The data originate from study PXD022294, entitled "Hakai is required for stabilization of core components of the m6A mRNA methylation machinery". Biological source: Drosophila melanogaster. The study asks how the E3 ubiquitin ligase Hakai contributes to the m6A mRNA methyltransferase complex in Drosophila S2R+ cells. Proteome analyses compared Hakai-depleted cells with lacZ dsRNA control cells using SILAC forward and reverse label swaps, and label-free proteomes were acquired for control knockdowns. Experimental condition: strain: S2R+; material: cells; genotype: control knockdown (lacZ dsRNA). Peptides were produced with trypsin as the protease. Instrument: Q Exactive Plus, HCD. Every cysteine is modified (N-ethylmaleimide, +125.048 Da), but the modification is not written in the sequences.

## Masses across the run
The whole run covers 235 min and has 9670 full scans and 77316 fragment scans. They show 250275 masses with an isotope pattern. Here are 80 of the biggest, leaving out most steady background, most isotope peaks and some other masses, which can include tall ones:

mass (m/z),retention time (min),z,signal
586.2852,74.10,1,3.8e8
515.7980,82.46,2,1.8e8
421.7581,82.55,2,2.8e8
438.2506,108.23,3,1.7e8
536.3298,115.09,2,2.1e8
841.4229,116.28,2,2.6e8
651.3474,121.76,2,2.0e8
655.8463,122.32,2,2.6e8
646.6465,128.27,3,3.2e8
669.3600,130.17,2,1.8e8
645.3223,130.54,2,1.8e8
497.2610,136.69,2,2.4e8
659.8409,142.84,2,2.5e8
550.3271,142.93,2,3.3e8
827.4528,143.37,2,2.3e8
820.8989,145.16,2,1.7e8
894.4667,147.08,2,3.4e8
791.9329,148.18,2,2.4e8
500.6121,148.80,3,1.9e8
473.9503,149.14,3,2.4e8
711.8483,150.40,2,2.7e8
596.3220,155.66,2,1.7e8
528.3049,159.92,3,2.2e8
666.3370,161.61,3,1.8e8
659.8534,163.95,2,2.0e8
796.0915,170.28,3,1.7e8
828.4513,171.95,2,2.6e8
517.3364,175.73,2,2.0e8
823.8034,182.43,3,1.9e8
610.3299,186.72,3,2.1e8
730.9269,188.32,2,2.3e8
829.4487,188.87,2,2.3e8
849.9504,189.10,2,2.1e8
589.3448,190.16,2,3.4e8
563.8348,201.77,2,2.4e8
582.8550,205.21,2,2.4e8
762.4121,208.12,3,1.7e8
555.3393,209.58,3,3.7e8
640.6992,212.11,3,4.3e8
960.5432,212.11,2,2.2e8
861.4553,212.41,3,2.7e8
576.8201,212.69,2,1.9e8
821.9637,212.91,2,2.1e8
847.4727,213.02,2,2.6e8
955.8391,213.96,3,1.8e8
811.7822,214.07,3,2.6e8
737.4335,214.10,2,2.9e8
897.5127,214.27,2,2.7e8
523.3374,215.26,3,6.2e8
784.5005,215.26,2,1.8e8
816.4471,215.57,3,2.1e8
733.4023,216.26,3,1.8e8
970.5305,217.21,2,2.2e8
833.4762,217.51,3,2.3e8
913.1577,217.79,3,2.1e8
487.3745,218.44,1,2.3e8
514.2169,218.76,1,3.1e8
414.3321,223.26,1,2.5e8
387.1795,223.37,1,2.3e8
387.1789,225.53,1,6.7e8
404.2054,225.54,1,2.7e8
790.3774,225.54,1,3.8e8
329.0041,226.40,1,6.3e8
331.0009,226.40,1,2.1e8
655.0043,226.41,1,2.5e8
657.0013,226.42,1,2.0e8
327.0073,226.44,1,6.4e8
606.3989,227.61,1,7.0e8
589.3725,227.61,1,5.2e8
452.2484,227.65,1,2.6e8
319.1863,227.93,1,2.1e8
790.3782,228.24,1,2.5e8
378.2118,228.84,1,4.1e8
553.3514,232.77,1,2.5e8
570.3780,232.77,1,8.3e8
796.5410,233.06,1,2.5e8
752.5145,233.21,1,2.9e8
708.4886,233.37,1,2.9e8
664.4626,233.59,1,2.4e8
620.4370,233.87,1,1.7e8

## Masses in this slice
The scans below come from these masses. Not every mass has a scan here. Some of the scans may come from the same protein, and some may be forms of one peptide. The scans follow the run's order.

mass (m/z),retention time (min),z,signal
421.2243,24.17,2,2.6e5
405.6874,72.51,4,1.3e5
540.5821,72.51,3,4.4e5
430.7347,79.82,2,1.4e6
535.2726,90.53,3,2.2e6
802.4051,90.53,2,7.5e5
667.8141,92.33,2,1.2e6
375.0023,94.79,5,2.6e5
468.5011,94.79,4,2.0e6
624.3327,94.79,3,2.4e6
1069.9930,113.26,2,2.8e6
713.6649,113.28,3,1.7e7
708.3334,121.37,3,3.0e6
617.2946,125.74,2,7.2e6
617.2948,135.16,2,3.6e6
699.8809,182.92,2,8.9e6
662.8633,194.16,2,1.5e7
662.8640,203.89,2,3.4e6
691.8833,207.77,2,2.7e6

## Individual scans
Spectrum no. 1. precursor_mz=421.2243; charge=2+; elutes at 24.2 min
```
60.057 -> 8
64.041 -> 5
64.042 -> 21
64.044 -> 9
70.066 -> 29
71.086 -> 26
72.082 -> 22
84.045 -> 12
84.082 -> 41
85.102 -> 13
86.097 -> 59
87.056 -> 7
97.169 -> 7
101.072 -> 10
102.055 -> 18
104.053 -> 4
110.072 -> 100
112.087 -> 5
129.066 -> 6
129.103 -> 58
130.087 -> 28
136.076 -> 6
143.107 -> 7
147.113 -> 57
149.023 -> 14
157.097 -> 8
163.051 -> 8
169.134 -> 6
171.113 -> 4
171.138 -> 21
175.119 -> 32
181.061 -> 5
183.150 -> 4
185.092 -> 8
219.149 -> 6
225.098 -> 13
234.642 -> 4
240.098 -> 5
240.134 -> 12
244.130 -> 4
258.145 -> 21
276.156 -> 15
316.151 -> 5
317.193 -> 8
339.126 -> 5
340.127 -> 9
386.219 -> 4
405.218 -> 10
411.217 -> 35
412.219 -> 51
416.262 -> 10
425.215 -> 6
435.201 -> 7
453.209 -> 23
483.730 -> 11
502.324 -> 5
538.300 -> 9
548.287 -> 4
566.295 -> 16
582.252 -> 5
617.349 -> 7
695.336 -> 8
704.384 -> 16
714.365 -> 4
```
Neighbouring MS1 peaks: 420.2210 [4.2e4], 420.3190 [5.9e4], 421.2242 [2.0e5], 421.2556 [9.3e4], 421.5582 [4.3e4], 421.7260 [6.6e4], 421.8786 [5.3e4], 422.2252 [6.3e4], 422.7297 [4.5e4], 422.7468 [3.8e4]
Suggested sequence: HSDLIEK
Reliability: almost certain
Source protein: Nucleoporin Nup188 (Nup188, A0A0B4K859) (or a close relative)
Peak assignments: 110.072 imm. H, 86.097 imm. L/I, 129.103 y1-H2O, 147.113 y1, 412.219 precursor-H2O²⁺, 84.082 imm. K-NH3, 130.087 y1-NH3, 453.209 b4, 258.145 y2-H2O, 102.055 imm. E, 704.384 y6, 566.295 b5, 276.156 y2, 225.098 b2, 84.045 imm. E-H2O, 538.300 a5, 340.127 b3, 695.336 b6, 435.201 b4-H2O, 617.349 y5, 425.215 a4, 502.324 y4, 316.151 int SDL, 548.287 b5-H2O

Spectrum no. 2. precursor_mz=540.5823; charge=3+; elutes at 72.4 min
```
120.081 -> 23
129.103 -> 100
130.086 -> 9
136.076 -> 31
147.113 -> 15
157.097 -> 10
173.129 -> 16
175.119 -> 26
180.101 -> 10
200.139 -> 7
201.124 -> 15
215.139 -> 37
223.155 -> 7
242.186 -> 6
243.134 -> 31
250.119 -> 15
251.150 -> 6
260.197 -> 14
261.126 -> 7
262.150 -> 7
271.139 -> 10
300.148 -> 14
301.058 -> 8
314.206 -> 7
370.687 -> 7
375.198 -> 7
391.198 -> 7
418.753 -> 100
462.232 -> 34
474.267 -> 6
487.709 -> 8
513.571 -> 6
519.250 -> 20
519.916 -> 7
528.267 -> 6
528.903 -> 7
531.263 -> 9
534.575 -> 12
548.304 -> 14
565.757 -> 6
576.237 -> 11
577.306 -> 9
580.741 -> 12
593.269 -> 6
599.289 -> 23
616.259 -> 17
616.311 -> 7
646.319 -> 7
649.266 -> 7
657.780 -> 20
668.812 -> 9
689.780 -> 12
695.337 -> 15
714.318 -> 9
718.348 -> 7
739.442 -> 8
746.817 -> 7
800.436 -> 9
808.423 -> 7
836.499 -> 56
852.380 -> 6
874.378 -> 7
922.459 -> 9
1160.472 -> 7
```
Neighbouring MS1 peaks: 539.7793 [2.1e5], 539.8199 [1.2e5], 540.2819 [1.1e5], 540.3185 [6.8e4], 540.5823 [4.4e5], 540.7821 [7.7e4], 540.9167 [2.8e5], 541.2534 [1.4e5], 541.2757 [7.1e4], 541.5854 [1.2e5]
Suggested sequence: KLM[Oxidation]AGECFHSAER
Reliability: almost certain
Source protein: Nucleoporin Nup188 (Nup188, A0A0B4K859)
Peak assignments: 462.232 y4, 175.119 y1, 599.289 y5, 120.081 imm. F, 519.250 precursor-CH4SO³⁺, 657.780 y11-CH4SO²⁺, 616.259 y10²⁺, 300.148 y5²⁺, 689.780 y11²⁺, 580.741 y9²⁺, 534.575 precursor-H2O³⁺, 714.318 b12-H2O²⁺, 487.709 y7²⁺, 375.198 y3, 646.319 b6, 874.378 b7, 1160.472 y9, 242.186 b2

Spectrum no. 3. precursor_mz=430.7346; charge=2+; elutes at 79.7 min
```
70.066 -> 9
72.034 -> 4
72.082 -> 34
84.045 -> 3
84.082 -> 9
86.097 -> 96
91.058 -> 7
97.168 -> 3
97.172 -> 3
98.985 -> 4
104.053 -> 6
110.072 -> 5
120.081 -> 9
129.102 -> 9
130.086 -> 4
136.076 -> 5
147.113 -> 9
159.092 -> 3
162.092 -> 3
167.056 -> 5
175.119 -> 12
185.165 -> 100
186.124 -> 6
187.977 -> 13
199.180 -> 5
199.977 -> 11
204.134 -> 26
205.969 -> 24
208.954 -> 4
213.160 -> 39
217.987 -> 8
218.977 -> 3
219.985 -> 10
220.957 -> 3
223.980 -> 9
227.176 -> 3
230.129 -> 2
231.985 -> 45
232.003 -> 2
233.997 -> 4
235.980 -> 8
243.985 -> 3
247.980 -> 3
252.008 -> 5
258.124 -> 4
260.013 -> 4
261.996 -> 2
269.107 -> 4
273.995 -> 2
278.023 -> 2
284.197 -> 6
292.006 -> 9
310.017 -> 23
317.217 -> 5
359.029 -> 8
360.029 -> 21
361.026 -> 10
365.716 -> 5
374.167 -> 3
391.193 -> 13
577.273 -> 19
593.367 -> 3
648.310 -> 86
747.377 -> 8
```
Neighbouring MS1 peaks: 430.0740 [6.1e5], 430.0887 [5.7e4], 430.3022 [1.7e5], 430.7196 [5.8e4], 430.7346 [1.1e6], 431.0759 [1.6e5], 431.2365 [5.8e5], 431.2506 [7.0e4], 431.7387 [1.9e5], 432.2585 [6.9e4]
Suggested sequence: LVAWSER
Reliability: highly likely
Source protein: Nucleoporin Nup188 (Nup188, A0A0B4K859)
Peak assignments: 185.165 a2, 86.097 imm. L/I, 648.310 y5, 213.160 b2, 72.082 imm. V, 577.273 y4, 391.193 y3, 175.119 y1, 747.377 y6, 284.197 b3, 258.124 int AW, 159.092 imm. W, 84.045 imm. E-H2O, 374.167 y3-NH3, 230.129 int AW-CO

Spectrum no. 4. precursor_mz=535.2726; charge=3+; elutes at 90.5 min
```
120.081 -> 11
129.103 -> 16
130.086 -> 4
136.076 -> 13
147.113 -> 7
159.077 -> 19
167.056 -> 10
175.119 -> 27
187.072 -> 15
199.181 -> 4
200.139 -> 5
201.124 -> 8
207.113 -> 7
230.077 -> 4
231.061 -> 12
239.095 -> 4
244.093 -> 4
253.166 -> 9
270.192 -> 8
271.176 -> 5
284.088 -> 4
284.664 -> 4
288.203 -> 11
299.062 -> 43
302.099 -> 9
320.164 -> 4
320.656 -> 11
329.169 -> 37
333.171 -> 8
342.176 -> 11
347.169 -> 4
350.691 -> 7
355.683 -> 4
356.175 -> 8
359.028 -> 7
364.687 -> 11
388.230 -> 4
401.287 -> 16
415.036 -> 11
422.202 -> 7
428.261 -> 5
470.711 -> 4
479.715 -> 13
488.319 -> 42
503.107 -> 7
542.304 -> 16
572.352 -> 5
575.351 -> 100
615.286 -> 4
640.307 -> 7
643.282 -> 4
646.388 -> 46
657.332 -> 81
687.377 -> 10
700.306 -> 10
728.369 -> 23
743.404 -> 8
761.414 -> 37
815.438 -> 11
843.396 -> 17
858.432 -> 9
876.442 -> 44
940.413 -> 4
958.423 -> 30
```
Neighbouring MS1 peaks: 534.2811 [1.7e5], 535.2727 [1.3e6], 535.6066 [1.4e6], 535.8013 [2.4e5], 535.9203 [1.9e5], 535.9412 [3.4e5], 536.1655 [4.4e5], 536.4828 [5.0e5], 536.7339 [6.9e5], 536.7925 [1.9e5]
Suggested sequence: LRGTNDADDASSLLR
Reliability: almost certain
Source protein: Nucleoporin Nup188 (Nup188, A0A0B4K859)
Peak assignments: 575.351 y5, 657.332 b6, 646.388 y6, 876.442 y8, 488.319 y4, 761.414 y7, 329.169 b6²⁺, 958.423 b9, 175.119 y1, 728.369 b7, 159.077 int GT, 843.396 b8, 401.287 y3, 542.304 b5, 187.072 int DA, 479.715 b9²⁺, 231.061 int DD, 320.656 b6-NH3²⁺, 364.687 b7²⁺, 288.203 y2, 302.099 int DAD, 858.432 y8-H2O, 253.166 b2-NH3, 270.192 b2, 743.404 y7-H2O, 356.175 b7-NH3²⁺, 201.124 int SL, 422.202 b8²⁺, 640.307 b6-NH3, 271.176 y2-NH3, 428.261 b4, 355.683 b7-H2O²⁺, 470.711 b9-H2O²⁺, 230.077 int ND, 940.413 b9-H2O, 320.164 b6-H2O²⁺

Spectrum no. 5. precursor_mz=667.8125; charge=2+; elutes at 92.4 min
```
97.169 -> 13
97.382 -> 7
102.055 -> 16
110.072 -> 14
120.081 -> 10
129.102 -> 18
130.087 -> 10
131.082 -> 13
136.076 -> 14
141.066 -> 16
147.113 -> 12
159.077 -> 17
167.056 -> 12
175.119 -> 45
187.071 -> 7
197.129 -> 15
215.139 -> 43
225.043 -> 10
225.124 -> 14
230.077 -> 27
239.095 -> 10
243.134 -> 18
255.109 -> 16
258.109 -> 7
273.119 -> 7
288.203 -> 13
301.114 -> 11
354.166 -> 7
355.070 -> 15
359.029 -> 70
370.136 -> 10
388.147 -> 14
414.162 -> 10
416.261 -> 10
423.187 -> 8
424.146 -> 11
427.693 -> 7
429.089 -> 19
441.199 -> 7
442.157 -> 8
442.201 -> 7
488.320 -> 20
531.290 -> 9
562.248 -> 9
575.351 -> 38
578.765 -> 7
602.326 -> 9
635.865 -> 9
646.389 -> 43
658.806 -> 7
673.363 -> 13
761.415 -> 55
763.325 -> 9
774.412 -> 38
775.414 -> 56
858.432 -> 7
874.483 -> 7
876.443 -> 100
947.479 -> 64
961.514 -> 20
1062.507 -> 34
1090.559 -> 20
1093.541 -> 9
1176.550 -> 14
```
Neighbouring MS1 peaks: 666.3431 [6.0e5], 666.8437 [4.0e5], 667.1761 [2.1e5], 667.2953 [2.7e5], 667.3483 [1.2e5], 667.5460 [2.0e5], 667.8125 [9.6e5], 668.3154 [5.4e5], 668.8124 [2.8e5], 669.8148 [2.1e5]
Relative to scan 4, the neutral mass is about 269.19 Da lighter. Shared peaks include scan 4's y1, y2, y4, y5, y6, y7 and y8. Moved by the same mass: that scan's b4 to 159.077 (b2 here), b5 to 273.119 (b3 here), b6 to 388.147 (b4 here).
Suggested sequence: GTNDADDASSLLR
Reliability: almost certain
Source protein: Nucleoporin Nup188 (Nup188, A0A0B4K859)
Peak assignments: 876.443 y8, 947.479 y9, 761.415 y7, 175.119 y1, 646.389 y6, 575.351 y5, 1062.507 y10, 230.077 int ND, 488.320 y4, 159.077 b2, 141.066 b2-H2O, 255.109 b3-H2O, 1176.550 y11, 388.147 b4, 131.082 a2, 288.203 y2, 301.114 int NDA, 370.136 b4-H2O, 442.157 b5-NH3, 273.119 b3, 858.432 y8-H2O, 658.806 precursor-H2O²⁺, 187.071 int DA
Likely also present: EIESVTAADIQR, charge 2, m/z 666.34; its peaks: 243.134 b2, 416.261 y3, 531.290 y4, 602.326 y5, 673.363 y6, 774.412 y7

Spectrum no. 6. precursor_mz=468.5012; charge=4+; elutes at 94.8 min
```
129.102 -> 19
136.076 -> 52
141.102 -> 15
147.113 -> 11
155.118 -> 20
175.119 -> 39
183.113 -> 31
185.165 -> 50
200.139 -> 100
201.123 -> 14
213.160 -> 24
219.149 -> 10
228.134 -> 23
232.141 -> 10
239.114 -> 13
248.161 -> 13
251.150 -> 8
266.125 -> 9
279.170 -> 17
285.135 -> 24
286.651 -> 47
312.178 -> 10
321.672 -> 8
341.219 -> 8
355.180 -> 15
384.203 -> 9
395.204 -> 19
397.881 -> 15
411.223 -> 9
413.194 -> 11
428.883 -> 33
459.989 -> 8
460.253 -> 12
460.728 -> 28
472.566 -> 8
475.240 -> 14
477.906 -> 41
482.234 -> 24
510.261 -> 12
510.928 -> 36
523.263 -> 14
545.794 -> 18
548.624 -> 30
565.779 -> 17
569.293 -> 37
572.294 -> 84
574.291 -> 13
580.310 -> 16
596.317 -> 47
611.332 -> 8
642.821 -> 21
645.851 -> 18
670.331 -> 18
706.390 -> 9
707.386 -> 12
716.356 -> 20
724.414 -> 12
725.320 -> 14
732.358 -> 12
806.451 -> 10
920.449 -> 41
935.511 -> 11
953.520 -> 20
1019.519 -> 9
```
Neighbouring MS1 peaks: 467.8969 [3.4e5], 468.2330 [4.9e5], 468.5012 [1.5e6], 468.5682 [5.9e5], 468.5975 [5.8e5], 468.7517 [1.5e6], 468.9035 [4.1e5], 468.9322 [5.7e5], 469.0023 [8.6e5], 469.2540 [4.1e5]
Suggested sequence: NLIVFHQVPNHPYHR
Reliability: almost certain
Source protein: Nucleoporin Nup188 (Nup188, A0A0B4K859)
Peak assignments: 200.139 a2, 572.294 y4, 136.076 imm. Y, 185.165 int IV-CO, 286.651 y4²⁺, 920.449 y7, 477.906 y11³⁺, 175.119 y1, 510.928 y12³⁺, 428.883 y10³⁺, 548.624 y13³⁺, 460.728 y7²⁺, 213.160 int IV, 285.135 int FH, 228.134 b2, 642.821 y10²⁺, 716.356 y11²⁺, 565.779 y9-NH3²⁺, 355.180 y5²⁺, 475.240 y3, 574.291 y9²⁺, 510.261 y8²⁺, 724.414 b6, 707.386 b6-NH3, 413.194 int FHQ, 312.178 y2, 384.203 int VFH, 1019.519 y8, 266.125 int HQ, 341.219 b3

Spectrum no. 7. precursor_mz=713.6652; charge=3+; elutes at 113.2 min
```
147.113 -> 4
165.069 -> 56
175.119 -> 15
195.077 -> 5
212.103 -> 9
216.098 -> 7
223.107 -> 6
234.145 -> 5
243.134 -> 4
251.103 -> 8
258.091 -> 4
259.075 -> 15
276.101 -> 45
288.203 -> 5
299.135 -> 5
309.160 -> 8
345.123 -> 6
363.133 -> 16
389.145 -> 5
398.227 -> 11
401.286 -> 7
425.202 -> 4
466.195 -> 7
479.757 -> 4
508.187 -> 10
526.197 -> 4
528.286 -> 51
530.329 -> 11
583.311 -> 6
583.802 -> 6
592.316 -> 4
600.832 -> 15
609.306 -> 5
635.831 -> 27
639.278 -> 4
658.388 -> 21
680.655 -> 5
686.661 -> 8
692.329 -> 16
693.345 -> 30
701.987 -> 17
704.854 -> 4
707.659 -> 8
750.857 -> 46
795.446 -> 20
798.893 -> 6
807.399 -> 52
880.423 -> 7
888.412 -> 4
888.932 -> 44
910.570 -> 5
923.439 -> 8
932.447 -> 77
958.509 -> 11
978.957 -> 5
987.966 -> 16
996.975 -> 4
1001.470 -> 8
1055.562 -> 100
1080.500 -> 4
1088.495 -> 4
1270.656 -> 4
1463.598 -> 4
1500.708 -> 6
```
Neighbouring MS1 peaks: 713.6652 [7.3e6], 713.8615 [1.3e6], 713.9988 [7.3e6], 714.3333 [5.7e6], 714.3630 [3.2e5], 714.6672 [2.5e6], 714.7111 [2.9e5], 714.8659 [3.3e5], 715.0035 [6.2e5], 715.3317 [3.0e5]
Suggested sequence: M[Oxidation]QSYLDDSQPYHQEIIR
Reliability: almost certain
Source protein: Nucleoporin Nup188 (Nup188, A0A0B4K859)
Peak assignments: 1055.562 y8, 932.447 y15²⁺, 807.399 y13²⁺, 528.286 y8²⁺, 750.857 y12²⁺, 276.101 b2, 888.932 y14²⁺, 693.345 y11²⁺, 635.831 y10²⁺, 658.388 y5, 795.446 y6, 692.329 precursor-CH4SO³⁺, 363.133 b3, 987.966 y16-NH3²⁺, 259.075 b2-NH3, 175.119 y1, 530.329 y4, 398.227 y6²⁺, 958.509 y7, 508.187 b4-H2O, 212.103 b2-CH4SO, 707.659 precursor-H2O³⁺, 251.103 int SY, 923.439 y15-H2O²⁺, 401.286 y3, 880.423 y14-NH3²⁺, 216.098 int QS, 798.893 y13-NH3²⁺, 583.802 y9-NH3²⁺, 1500.708 y12, 223.107 int SY-CO, 583.311 y9-H2O²⁺, 345.123 b3-H2O, 288.203 y2, 299.135 b3-CH4SO, 1463.598 b12-H2O, 1270.656 y10, 526.197 b4, 639.278 b5, 243.134 int EI, 479.757 y7²⁺, 592.316 y9²⁺, 258.091 b2-H2O

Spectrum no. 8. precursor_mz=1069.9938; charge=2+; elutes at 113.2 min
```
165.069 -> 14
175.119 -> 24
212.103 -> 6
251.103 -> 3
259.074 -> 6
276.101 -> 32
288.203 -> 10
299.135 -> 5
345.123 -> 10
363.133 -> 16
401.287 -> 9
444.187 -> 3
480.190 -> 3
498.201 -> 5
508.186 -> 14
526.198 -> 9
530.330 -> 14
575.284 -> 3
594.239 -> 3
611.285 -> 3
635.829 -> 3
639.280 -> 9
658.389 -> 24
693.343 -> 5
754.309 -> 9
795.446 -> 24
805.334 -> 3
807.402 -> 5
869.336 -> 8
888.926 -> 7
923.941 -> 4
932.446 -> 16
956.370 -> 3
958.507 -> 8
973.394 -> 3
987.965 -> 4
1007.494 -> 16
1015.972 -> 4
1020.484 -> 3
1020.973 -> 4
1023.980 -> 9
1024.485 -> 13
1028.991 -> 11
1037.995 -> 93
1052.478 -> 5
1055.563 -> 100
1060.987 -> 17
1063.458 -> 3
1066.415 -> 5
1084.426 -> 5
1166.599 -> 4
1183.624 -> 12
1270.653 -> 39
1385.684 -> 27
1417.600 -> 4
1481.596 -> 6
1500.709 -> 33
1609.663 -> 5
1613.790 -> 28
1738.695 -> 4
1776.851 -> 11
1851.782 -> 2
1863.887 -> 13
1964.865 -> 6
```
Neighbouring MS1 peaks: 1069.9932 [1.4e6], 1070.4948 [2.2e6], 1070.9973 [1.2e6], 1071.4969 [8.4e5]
Same neutral mass as scan 7, in a different charge state and at about the same time. Shared peaks include that scan's y8, y10, y10²⁺, y11²⁺, y12, y13²⁺, y14²⁺ and y15²⁺.
Suggested sequence: M[Oxidation]QSYLDDSQPYHQEIIR
Reliability: almost certain
Source protein: Nucleoporin Nup188 (Nup188, A0A0B4K859)
Peak assignments: 1055.563 y8, 1037.995 precursor-CH4SO²⁺, 1270.653 y10, 1500.709 y12, 276.101 b2, 1613.790 y13, 1385.684 y11, 795.446 y6, 658.389 y5, 175.119 y1, 1060.987 precursor-H2O²⁺, 932.446 y15²⁺, 363.133 b3, 530.330 y4, 508.186 b4-H2O, 1863.887 y15, 1183.624 y9, 1776.851 y14, 288.203 y2, 345.123 b3-H2O, 754.309 b6, 639.280 b5, 526.198 b4, 401.287 y3, 869.336 b7, 958.507 y7, 888.926 y14²⁺, 259.074 b2-NH3, 1481.596 b12, 1964.865 b16, 212.103 b2-CH4SO, 1084.426 b9, 498.201 a4, 1609.663 b13, 1066.415 b9-H2O, 807.402 y13²⁺, 299.135 b3-CH4SO, 693.343 y11²⁺, 923.941 y15-NH3²⁺, 987.965 y16-NH3²⁺, 1166.599 y9-NH3, 1738.695 b14, 1417.600 b12-CH4SO, 635.829 y10²⁺, 611.285 a5, 956.370 b8, 805.334 b13²⁺, 251.103 int SY, 575.284 b5-CH4SO, 1851.782 b15

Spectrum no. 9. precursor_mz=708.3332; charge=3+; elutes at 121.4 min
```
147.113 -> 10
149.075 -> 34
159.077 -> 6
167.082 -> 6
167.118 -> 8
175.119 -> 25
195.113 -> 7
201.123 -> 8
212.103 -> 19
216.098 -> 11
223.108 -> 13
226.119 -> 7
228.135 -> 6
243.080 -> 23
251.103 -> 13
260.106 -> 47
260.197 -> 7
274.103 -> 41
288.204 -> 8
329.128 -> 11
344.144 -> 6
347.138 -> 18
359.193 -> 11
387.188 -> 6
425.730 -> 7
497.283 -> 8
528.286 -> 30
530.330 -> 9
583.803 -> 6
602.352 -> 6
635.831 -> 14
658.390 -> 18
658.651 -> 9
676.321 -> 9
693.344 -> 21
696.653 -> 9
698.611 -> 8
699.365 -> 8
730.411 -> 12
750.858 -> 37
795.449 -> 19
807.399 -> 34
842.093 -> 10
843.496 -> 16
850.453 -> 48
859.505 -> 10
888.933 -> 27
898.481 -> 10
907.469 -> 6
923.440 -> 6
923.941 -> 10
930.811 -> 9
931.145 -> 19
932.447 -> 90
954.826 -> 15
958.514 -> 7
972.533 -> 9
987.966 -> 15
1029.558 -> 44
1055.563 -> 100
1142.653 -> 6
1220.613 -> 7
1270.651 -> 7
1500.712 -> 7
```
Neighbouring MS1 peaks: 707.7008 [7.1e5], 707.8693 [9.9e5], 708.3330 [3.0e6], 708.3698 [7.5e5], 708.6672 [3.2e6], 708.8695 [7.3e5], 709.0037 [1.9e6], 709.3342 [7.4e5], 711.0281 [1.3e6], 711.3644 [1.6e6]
Against scan 8, the neutral mass is about 16.00 Da lighter. Shared peaks include that scan's y8, y10, y10²⁺, y11²⁺, y12, y13²⁺, y14²⁺ and y15²⁺. Shifted by that mass: scan 8's b2 to 260.106, b3 to 347.138.
Suggested sequence: MQSYLDDSQPYHQEIIR
Reliability: almost certain
Source protein: Nucleoporin Nup188 (Nup188, A0A0B4K859)
Peak assignments: 1055.563 y8, 932.447 y15²⁺, 260.106 b2, 750.858 y12²⁺, 807.399 y13²⁺, 528.286 y8²⁺, 888.933 y14²⁺, 175.119 y1, 243.080 b2-NH3, 693.344 y11²⁺, 795.449 y6, 658.390 y5, 347.138 b3, 987.966 y16-NH3²⁺, 635.831 y10²⁺, 223.108 int SY-CO, 251.103 int SY, 329.128 b3-H2O, 216.098 int QS, 923.941 y15-NH3²⁺, 530.330 y4, 288.204 y2, 226.119 int QP, 958.514 y7, 1270.651 y10, 1500.712 y12, 583.803 y9-NH3²⁺, 923.440 y15-H2O²⁺, 344.144 int LDD

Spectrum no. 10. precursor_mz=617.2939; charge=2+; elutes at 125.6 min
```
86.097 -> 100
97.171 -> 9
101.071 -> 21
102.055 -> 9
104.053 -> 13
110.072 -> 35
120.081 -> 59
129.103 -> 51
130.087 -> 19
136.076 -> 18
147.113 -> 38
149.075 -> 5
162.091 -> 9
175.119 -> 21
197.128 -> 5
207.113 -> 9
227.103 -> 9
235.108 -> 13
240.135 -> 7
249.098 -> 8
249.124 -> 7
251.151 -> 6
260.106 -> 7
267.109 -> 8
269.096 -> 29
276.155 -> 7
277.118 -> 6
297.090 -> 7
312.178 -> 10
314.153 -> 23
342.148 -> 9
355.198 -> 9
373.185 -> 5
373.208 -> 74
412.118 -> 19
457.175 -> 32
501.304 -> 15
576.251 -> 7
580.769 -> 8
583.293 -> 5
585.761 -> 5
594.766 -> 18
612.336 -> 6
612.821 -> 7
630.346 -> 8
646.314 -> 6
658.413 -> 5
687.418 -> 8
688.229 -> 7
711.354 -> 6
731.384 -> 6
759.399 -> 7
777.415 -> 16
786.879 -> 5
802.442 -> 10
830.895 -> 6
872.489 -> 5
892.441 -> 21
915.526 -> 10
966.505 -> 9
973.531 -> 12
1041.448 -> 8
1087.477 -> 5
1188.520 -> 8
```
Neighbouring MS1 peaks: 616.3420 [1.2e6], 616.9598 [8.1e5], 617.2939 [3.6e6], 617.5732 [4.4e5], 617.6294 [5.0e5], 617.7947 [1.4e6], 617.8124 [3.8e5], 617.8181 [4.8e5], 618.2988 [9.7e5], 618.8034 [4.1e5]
Suggested sequence: CLDFEKPEK
Reliability: almost certain
Source protein: Nucleoporin Nup188 (Nup188, A0A0B4K859)
Peak assignments: 86.097 imm. L/I, 373.208 y3, 120.081 imm. F, 129.103 y1-H2O, 147.113 y1, 457.175 b3, 314.153 a2, 892.441 y7, 130.087 y1-NH3, 777.415 y6, 501.304 y4, 355.198 y3-H2O, 102.055 imm. E, 227.103 int PE, 342.148 b2, 630.346 y5, 249.124 int FE-CO, 759.399 y6-H2O, 276.155 y2, 277.118 int FE, 612.336 y5-H2O, 1087.477 b8

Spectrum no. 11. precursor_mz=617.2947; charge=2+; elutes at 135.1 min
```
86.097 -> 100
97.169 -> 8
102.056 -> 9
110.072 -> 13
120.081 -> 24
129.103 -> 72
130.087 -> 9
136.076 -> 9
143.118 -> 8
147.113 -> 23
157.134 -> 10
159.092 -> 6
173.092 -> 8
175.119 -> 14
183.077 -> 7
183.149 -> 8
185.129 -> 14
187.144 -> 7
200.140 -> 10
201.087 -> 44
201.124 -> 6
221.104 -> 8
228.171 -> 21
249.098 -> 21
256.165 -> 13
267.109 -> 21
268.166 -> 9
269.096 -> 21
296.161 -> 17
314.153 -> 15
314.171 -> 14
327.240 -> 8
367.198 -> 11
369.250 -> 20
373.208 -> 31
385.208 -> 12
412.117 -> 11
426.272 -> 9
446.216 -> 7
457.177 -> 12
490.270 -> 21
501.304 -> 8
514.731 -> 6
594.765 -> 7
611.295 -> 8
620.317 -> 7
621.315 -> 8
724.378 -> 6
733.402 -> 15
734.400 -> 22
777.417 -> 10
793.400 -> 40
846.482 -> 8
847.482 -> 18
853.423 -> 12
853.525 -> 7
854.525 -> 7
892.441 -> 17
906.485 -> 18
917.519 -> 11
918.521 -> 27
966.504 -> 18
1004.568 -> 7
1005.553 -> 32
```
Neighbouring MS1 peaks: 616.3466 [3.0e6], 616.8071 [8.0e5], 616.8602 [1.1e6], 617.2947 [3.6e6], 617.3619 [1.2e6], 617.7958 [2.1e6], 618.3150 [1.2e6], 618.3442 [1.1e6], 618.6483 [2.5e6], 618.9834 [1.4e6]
The same precursor as scan 10, but 10 min later. Shared peaks include that scan's b3, y1, y3, y4, y6 and y7.
Suggested sequence: CLDFEKPEK
Reliability: almost certain
Source protein: Nucleoporin Nup188 (Nup188, A0A0B4K859)
Peak assignments: 86.097 imm. L/I, 129.103 y1-H2O, 373.208 y3, 120.081 imm. F, 147.113 y1, 892.441 y7, 314.153 a2, 457.177 b3, 777.417 y6, 102.056 imm. E, 130.087 y1-NH3, 501.304 y4

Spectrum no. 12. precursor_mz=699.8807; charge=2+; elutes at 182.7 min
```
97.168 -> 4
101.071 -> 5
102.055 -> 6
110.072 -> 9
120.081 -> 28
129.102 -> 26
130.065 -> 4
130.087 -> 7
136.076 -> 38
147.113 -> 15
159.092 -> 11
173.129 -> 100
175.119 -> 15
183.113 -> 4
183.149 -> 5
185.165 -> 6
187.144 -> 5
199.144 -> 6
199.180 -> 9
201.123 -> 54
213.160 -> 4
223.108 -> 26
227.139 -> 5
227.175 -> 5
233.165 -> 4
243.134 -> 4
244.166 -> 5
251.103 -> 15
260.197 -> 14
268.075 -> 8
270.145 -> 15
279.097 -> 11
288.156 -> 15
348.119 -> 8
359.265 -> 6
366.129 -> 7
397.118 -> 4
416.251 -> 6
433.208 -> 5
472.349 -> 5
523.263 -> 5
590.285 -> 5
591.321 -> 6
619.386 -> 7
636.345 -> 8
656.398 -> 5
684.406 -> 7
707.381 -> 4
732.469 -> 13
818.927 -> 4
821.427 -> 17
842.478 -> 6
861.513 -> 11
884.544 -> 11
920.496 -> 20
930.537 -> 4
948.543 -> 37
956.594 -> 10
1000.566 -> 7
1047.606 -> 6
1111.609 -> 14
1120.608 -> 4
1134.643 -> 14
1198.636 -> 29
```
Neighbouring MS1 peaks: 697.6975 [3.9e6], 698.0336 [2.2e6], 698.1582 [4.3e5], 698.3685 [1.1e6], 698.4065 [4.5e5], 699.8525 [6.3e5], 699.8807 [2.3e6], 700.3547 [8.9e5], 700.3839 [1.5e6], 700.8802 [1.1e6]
Suggested sequence: SLSYSELM[Oxidation]LVLK
Reliability: almost certain
Source protein: Nucleoporin Nup188 (Nup188, A0A0B4K859)
Peak assignments: 173.129 a2, 201.123 b2, 136.076 imm. Y, 948.543 y8, 1198.636 y10, 129.102 y1-H2O, 223.108 int SY-CO, 270.145 b3-H2O, 147.113 y1, 251.103 int SY, 288.156 b3, 1111.609 y9, 1134.643 y10-CH4SO, 260.197 y2, 732.469 y6, 884.544 y8-CH4SO, 861.513 y7, 130.087 y1-NH3, 619.386 y5, 185.165 int LV-CO, 359.265 y3, 102.055 imm. E, 1047.606 y9-CH4SO, 472.349 y4, 433.208 b4-H2O, 243.134 int EL, 183.113 b2-H2O, 930.537 y8-H2O, 213.160 int LV

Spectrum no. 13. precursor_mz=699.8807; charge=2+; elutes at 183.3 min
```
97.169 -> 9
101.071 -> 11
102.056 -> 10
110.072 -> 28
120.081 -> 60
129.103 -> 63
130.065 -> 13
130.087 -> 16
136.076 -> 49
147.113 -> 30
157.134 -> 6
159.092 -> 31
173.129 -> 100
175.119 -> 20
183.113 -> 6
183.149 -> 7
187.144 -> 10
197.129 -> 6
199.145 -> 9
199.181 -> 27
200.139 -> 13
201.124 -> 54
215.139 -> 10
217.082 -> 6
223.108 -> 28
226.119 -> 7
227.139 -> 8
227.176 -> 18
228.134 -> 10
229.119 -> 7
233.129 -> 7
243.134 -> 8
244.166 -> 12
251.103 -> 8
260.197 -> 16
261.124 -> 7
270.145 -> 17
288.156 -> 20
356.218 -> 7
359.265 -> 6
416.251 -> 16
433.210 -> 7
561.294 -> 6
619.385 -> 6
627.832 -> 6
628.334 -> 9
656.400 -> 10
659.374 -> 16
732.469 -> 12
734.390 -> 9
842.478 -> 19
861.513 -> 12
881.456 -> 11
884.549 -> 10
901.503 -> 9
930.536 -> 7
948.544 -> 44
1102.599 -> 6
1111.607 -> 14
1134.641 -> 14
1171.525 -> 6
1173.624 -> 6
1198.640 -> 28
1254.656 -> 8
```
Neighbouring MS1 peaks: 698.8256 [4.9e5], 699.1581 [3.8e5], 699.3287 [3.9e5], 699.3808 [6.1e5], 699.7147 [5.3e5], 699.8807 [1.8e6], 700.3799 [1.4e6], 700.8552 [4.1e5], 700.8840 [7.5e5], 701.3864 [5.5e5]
The same precursor as scan 12. The peaks in common include that scan's y2, y3, y5, y6, y7, y8, y9 and y10.
Suggested sequence: SLSYSELM[Oxidation]LVLK
Reliability: almost certain
Source protein: Nucleoporin Nup188 (Nup188, A0A0B4K859)
Peak assignments: 173.129 a2, 129.103 y1-H2O, 201.124 b2, 136.076 imm. Y, 948.544 y8, 147.113 y1, 1198.640 y10, 223.108 int SY-CO, 288.156 b3, 270.145 b3-H2O, 130.087 y1-NH3, 260.197 y2, 1111.607 y9, 1134.641 y10-CH4SO, 732.469 y6, 861.513 y7, 215.139 int EL-CO, 884.549 y8-CH4SO, 102.056 imm. E, 251.103 int SY, 243.134 int EL, 433.210 b4-H2O, 930.536 y8-H2O, 183.113 b2-H2O, 217.082 int SE, 359.265 y3, 619.385 y5

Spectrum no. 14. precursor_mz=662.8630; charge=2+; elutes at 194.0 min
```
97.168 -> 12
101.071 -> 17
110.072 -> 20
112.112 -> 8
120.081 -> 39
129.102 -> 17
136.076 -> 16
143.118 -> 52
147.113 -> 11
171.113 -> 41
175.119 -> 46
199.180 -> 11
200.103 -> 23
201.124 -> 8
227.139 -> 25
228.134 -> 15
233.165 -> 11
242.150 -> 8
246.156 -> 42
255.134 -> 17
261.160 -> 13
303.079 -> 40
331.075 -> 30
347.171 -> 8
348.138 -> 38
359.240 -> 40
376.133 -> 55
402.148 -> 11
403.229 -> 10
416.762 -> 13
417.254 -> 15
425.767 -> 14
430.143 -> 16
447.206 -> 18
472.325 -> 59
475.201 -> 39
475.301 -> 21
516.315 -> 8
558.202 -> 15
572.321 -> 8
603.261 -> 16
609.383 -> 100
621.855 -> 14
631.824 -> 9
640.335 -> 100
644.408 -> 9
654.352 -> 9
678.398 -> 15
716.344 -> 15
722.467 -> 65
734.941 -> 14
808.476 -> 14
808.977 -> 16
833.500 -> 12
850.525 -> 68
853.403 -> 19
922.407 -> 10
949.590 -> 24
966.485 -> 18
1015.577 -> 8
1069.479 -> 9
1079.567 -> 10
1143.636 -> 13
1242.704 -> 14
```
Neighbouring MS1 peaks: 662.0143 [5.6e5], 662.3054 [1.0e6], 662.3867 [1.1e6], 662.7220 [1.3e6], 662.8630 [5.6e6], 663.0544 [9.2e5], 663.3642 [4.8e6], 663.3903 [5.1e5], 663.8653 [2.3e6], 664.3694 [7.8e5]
Suggested sequence: CFVQLHLIAR
Reliability: almost certain
Source protein: Nucleoporin Nup188 (Nup188, A0A0B4K859)
Peak assignments: 609.383 y5, 850.525 y7, 722.467 y6, 472.325 y4, 376.133 b2, 175.119 y1, 246.156 y2, 359.240 y3, 475.201 b3, 120.081 imm. F, 348.138 a2, 949.590 y8, 475.301 y8²⁺, 110.072 imm. H, 853.403 b6, 447.206 a3, 966.485 b7, 101.071 imm. Q, 603.261 b4, 228.134 int VQ, 417.254 y7-NH3²⁺, 716.344 b5, 425.767 y7²⁺, 833.500 y7-NH3, 1079.567 b8, 654.352 precursor-NH3²⁺
Likely also present: AVAQFLLVQEELKLANAK, charge 3, m/z 662.39; its peaks: 147.113 y1, 171.113 b2, 242.150 b3, 403.229 y4, 516.315 y5, 644.408 y6, 1015.577 y9, 1143.636 y10, 1242.704 y11

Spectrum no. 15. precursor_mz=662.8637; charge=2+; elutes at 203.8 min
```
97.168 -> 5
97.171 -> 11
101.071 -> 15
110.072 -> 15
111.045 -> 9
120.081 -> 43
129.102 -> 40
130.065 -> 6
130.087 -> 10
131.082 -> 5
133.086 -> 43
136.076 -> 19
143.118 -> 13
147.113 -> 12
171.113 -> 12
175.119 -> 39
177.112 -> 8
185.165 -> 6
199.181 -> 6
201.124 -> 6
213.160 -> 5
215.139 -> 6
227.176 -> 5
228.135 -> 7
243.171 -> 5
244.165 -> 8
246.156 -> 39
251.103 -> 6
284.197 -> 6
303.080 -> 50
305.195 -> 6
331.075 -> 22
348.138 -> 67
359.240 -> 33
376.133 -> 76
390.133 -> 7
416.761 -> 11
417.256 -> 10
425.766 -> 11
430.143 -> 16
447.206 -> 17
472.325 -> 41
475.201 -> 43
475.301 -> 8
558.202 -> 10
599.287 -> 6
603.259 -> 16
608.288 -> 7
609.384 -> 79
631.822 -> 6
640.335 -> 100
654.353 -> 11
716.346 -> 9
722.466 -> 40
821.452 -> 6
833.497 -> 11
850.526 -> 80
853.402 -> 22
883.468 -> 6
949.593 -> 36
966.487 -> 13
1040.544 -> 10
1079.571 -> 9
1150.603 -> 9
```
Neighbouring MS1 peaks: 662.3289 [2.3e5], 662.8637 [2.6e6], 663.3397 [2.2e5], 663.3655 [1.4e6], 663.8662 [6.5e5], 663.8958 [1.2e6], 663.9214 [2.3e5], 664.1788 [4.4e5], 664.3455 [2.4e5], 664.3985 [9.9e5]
The same precursor as scan 14, but 10 min later. Shared peaks include scan 14's y3, y4, y5, y6, y7, y7²⁺, y8 and y8²⁺.
Suggested sequence: CFVQLHLIAR
Reliability: almost certain
Source protein: Nucleoporin Nup188 (Nup188, A0A0B4K859)
Peak assignments: 850.526 y7, 609.384 y5, 376.133 b2, 348.138 a2, 475.201 b3, 120.081 imm. F, 472.325 y4, 722.466 y6, 175.119 y1, 246.156 y2, 949.593 y8, 359.240 y3, 853.402 b6, 447.206 a3, 603.259 b4, 101.071 imm. Q, 110.072 imm. H, 966.487 b7, 425.766 y7²⁺, 654.353 precursor-NH3²⁺, 833.497 y7-NH3, 417.256 y7-NH3²⁺, 1150.603 b9, 1079.571 b8, 716.346 b5, 475.301 y8²⁺, 228.135 int VQ, 199.181 int LI-CO, 305.195 y5²⁺, 227.176 int LI

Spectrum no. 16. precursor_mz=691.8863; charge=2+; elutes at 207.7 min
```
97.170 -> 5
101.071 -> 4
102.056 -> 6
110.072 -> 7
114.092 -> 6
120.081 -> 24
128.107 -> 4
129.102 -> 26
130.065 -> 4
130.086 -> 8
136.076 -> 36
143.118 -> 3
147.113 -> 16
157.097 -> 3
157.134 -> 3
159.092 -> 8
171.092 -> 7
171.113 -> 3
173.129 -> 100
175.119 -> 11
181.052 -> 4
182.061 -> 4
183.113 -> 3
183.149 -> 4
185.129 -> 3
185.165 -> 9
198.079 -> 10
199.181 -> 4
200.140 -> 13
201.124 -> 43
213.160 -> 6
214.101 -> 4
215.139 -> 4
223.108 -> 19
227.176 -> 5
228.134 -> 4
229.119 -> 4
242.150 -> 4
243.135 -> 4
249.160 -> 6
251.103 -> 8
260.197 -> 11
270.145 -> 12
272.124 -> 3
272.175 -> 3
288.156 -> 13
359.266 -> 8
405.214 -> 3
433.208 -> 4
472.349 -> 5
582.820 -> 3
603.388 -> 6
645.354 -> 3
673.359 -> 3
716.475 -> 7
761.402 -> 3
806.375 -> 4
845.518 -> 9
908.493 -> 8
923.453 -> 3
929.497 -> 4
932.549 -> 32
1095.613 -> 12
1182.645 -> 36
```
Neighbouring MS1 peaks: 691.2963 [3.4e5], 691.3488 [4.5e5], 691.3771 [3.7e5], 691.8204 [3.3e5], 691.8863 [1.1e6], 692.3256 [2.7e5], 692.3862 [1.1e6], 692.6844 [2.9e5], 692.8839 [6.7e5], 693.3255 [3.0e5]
Compared with scan 12, this peptide measures about 15.99 Da lighter. Shared peaks include that scan's b2, b3, y1, y2, y3 and y4. Shifted by that mass: scan 12's y5 to 603.388, y6 to 716.475, y7 to 845.518, y8 to 932.549, y9 to 1095.613.
Suggested sequence: SLSYSELMLVLK
Reliability: almost certain
Source protein: Nucleoporin Nup188 (Nup188, A0A0B4K859)
Peak assignments: 173.129 a2, 201.124 b2, 1182.645 y10, 136.076 imm. Y, 932.549 y8, 129.102 y1-H2O, 223.108 int SY-CO, 147.113 y1, 288.156 b3, 270.145 b3-H2O, 1095.613 y9, 260.197 y2, 845.518 y7, 185.165 int LV-CO, 251.103 int SY, 359.266 y3, 130.086 y1-NH3, 716.475 y6, 213.160 int LV, 603.388 y5, 102.056 imm. E, 472.349 y4, 243.135 int EL, 215.139 int EL-CO, 433.208 b4-H2O, 183.113 b2-H2O, 582.820 y10-H2O²⁺

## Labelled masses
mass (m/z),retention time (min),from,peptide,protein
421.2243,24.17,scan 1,HSDLIEK,Nup188 (or a close relative)
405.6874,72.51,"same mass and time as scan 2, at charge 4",KLM[Oxidation]AGECFHSAER,Nup188
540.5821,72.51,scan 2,KLM[Oxidation]AGECFHSAER,Nup188
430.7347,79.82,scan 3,LVAWSER,Nup188
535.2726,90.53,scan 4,LRGTNDADDASSLLR,Nup188
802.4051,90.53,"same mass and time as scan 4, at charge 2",LRGTNDADDASSLLR,Nup188
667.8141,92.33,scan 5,GTNDADDASSLLR,Nup188
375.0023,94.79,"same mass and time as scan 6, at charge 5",NLIVFHQVPNHPYHR,Nup188
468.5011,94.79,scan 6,NLIVFHQVPNHPYHR,Nup188
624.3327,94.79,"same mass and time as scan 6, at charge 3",NLIVFHQVPNHPYHR,Nup188
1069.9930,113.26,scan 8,M[Oxidation]QSYLDDSQPYHQEIIR,Nup188
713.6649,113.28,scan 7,M[Oxidation]QSYLDDSQPYHQEIIR,Nup188
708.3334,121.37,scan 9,MQSYLDDSQPYHQEIIR,Nup188
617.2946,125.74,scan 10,CLDFEKPEK,Nup188
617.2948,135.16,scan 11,CLDFEKPEK,Nup188
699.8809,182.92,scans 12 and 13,SLSYSELM[Oxidation]LVLK,Nup188
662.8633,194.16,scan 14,CFVQLHLIAR,Nup188
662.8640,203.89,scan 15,CFVQLHLIAR,Nup188
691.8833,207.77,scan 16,SLSYSELMLVLK,Nup188

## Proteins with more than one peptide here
- Scans 1, 2, 3, 4, 5, 6, 7, 8, 9, 10, 11, 12, 13, 14, 15 and 16: 10 peptides of Nucleoporin Nup188 (Nup188, A0A0B4K859). These scans cover residues 142-156, 189-208, 249-293, 323-337 and 350-359 of its 1866 residues. 1 of the peptides could also come from a close relative.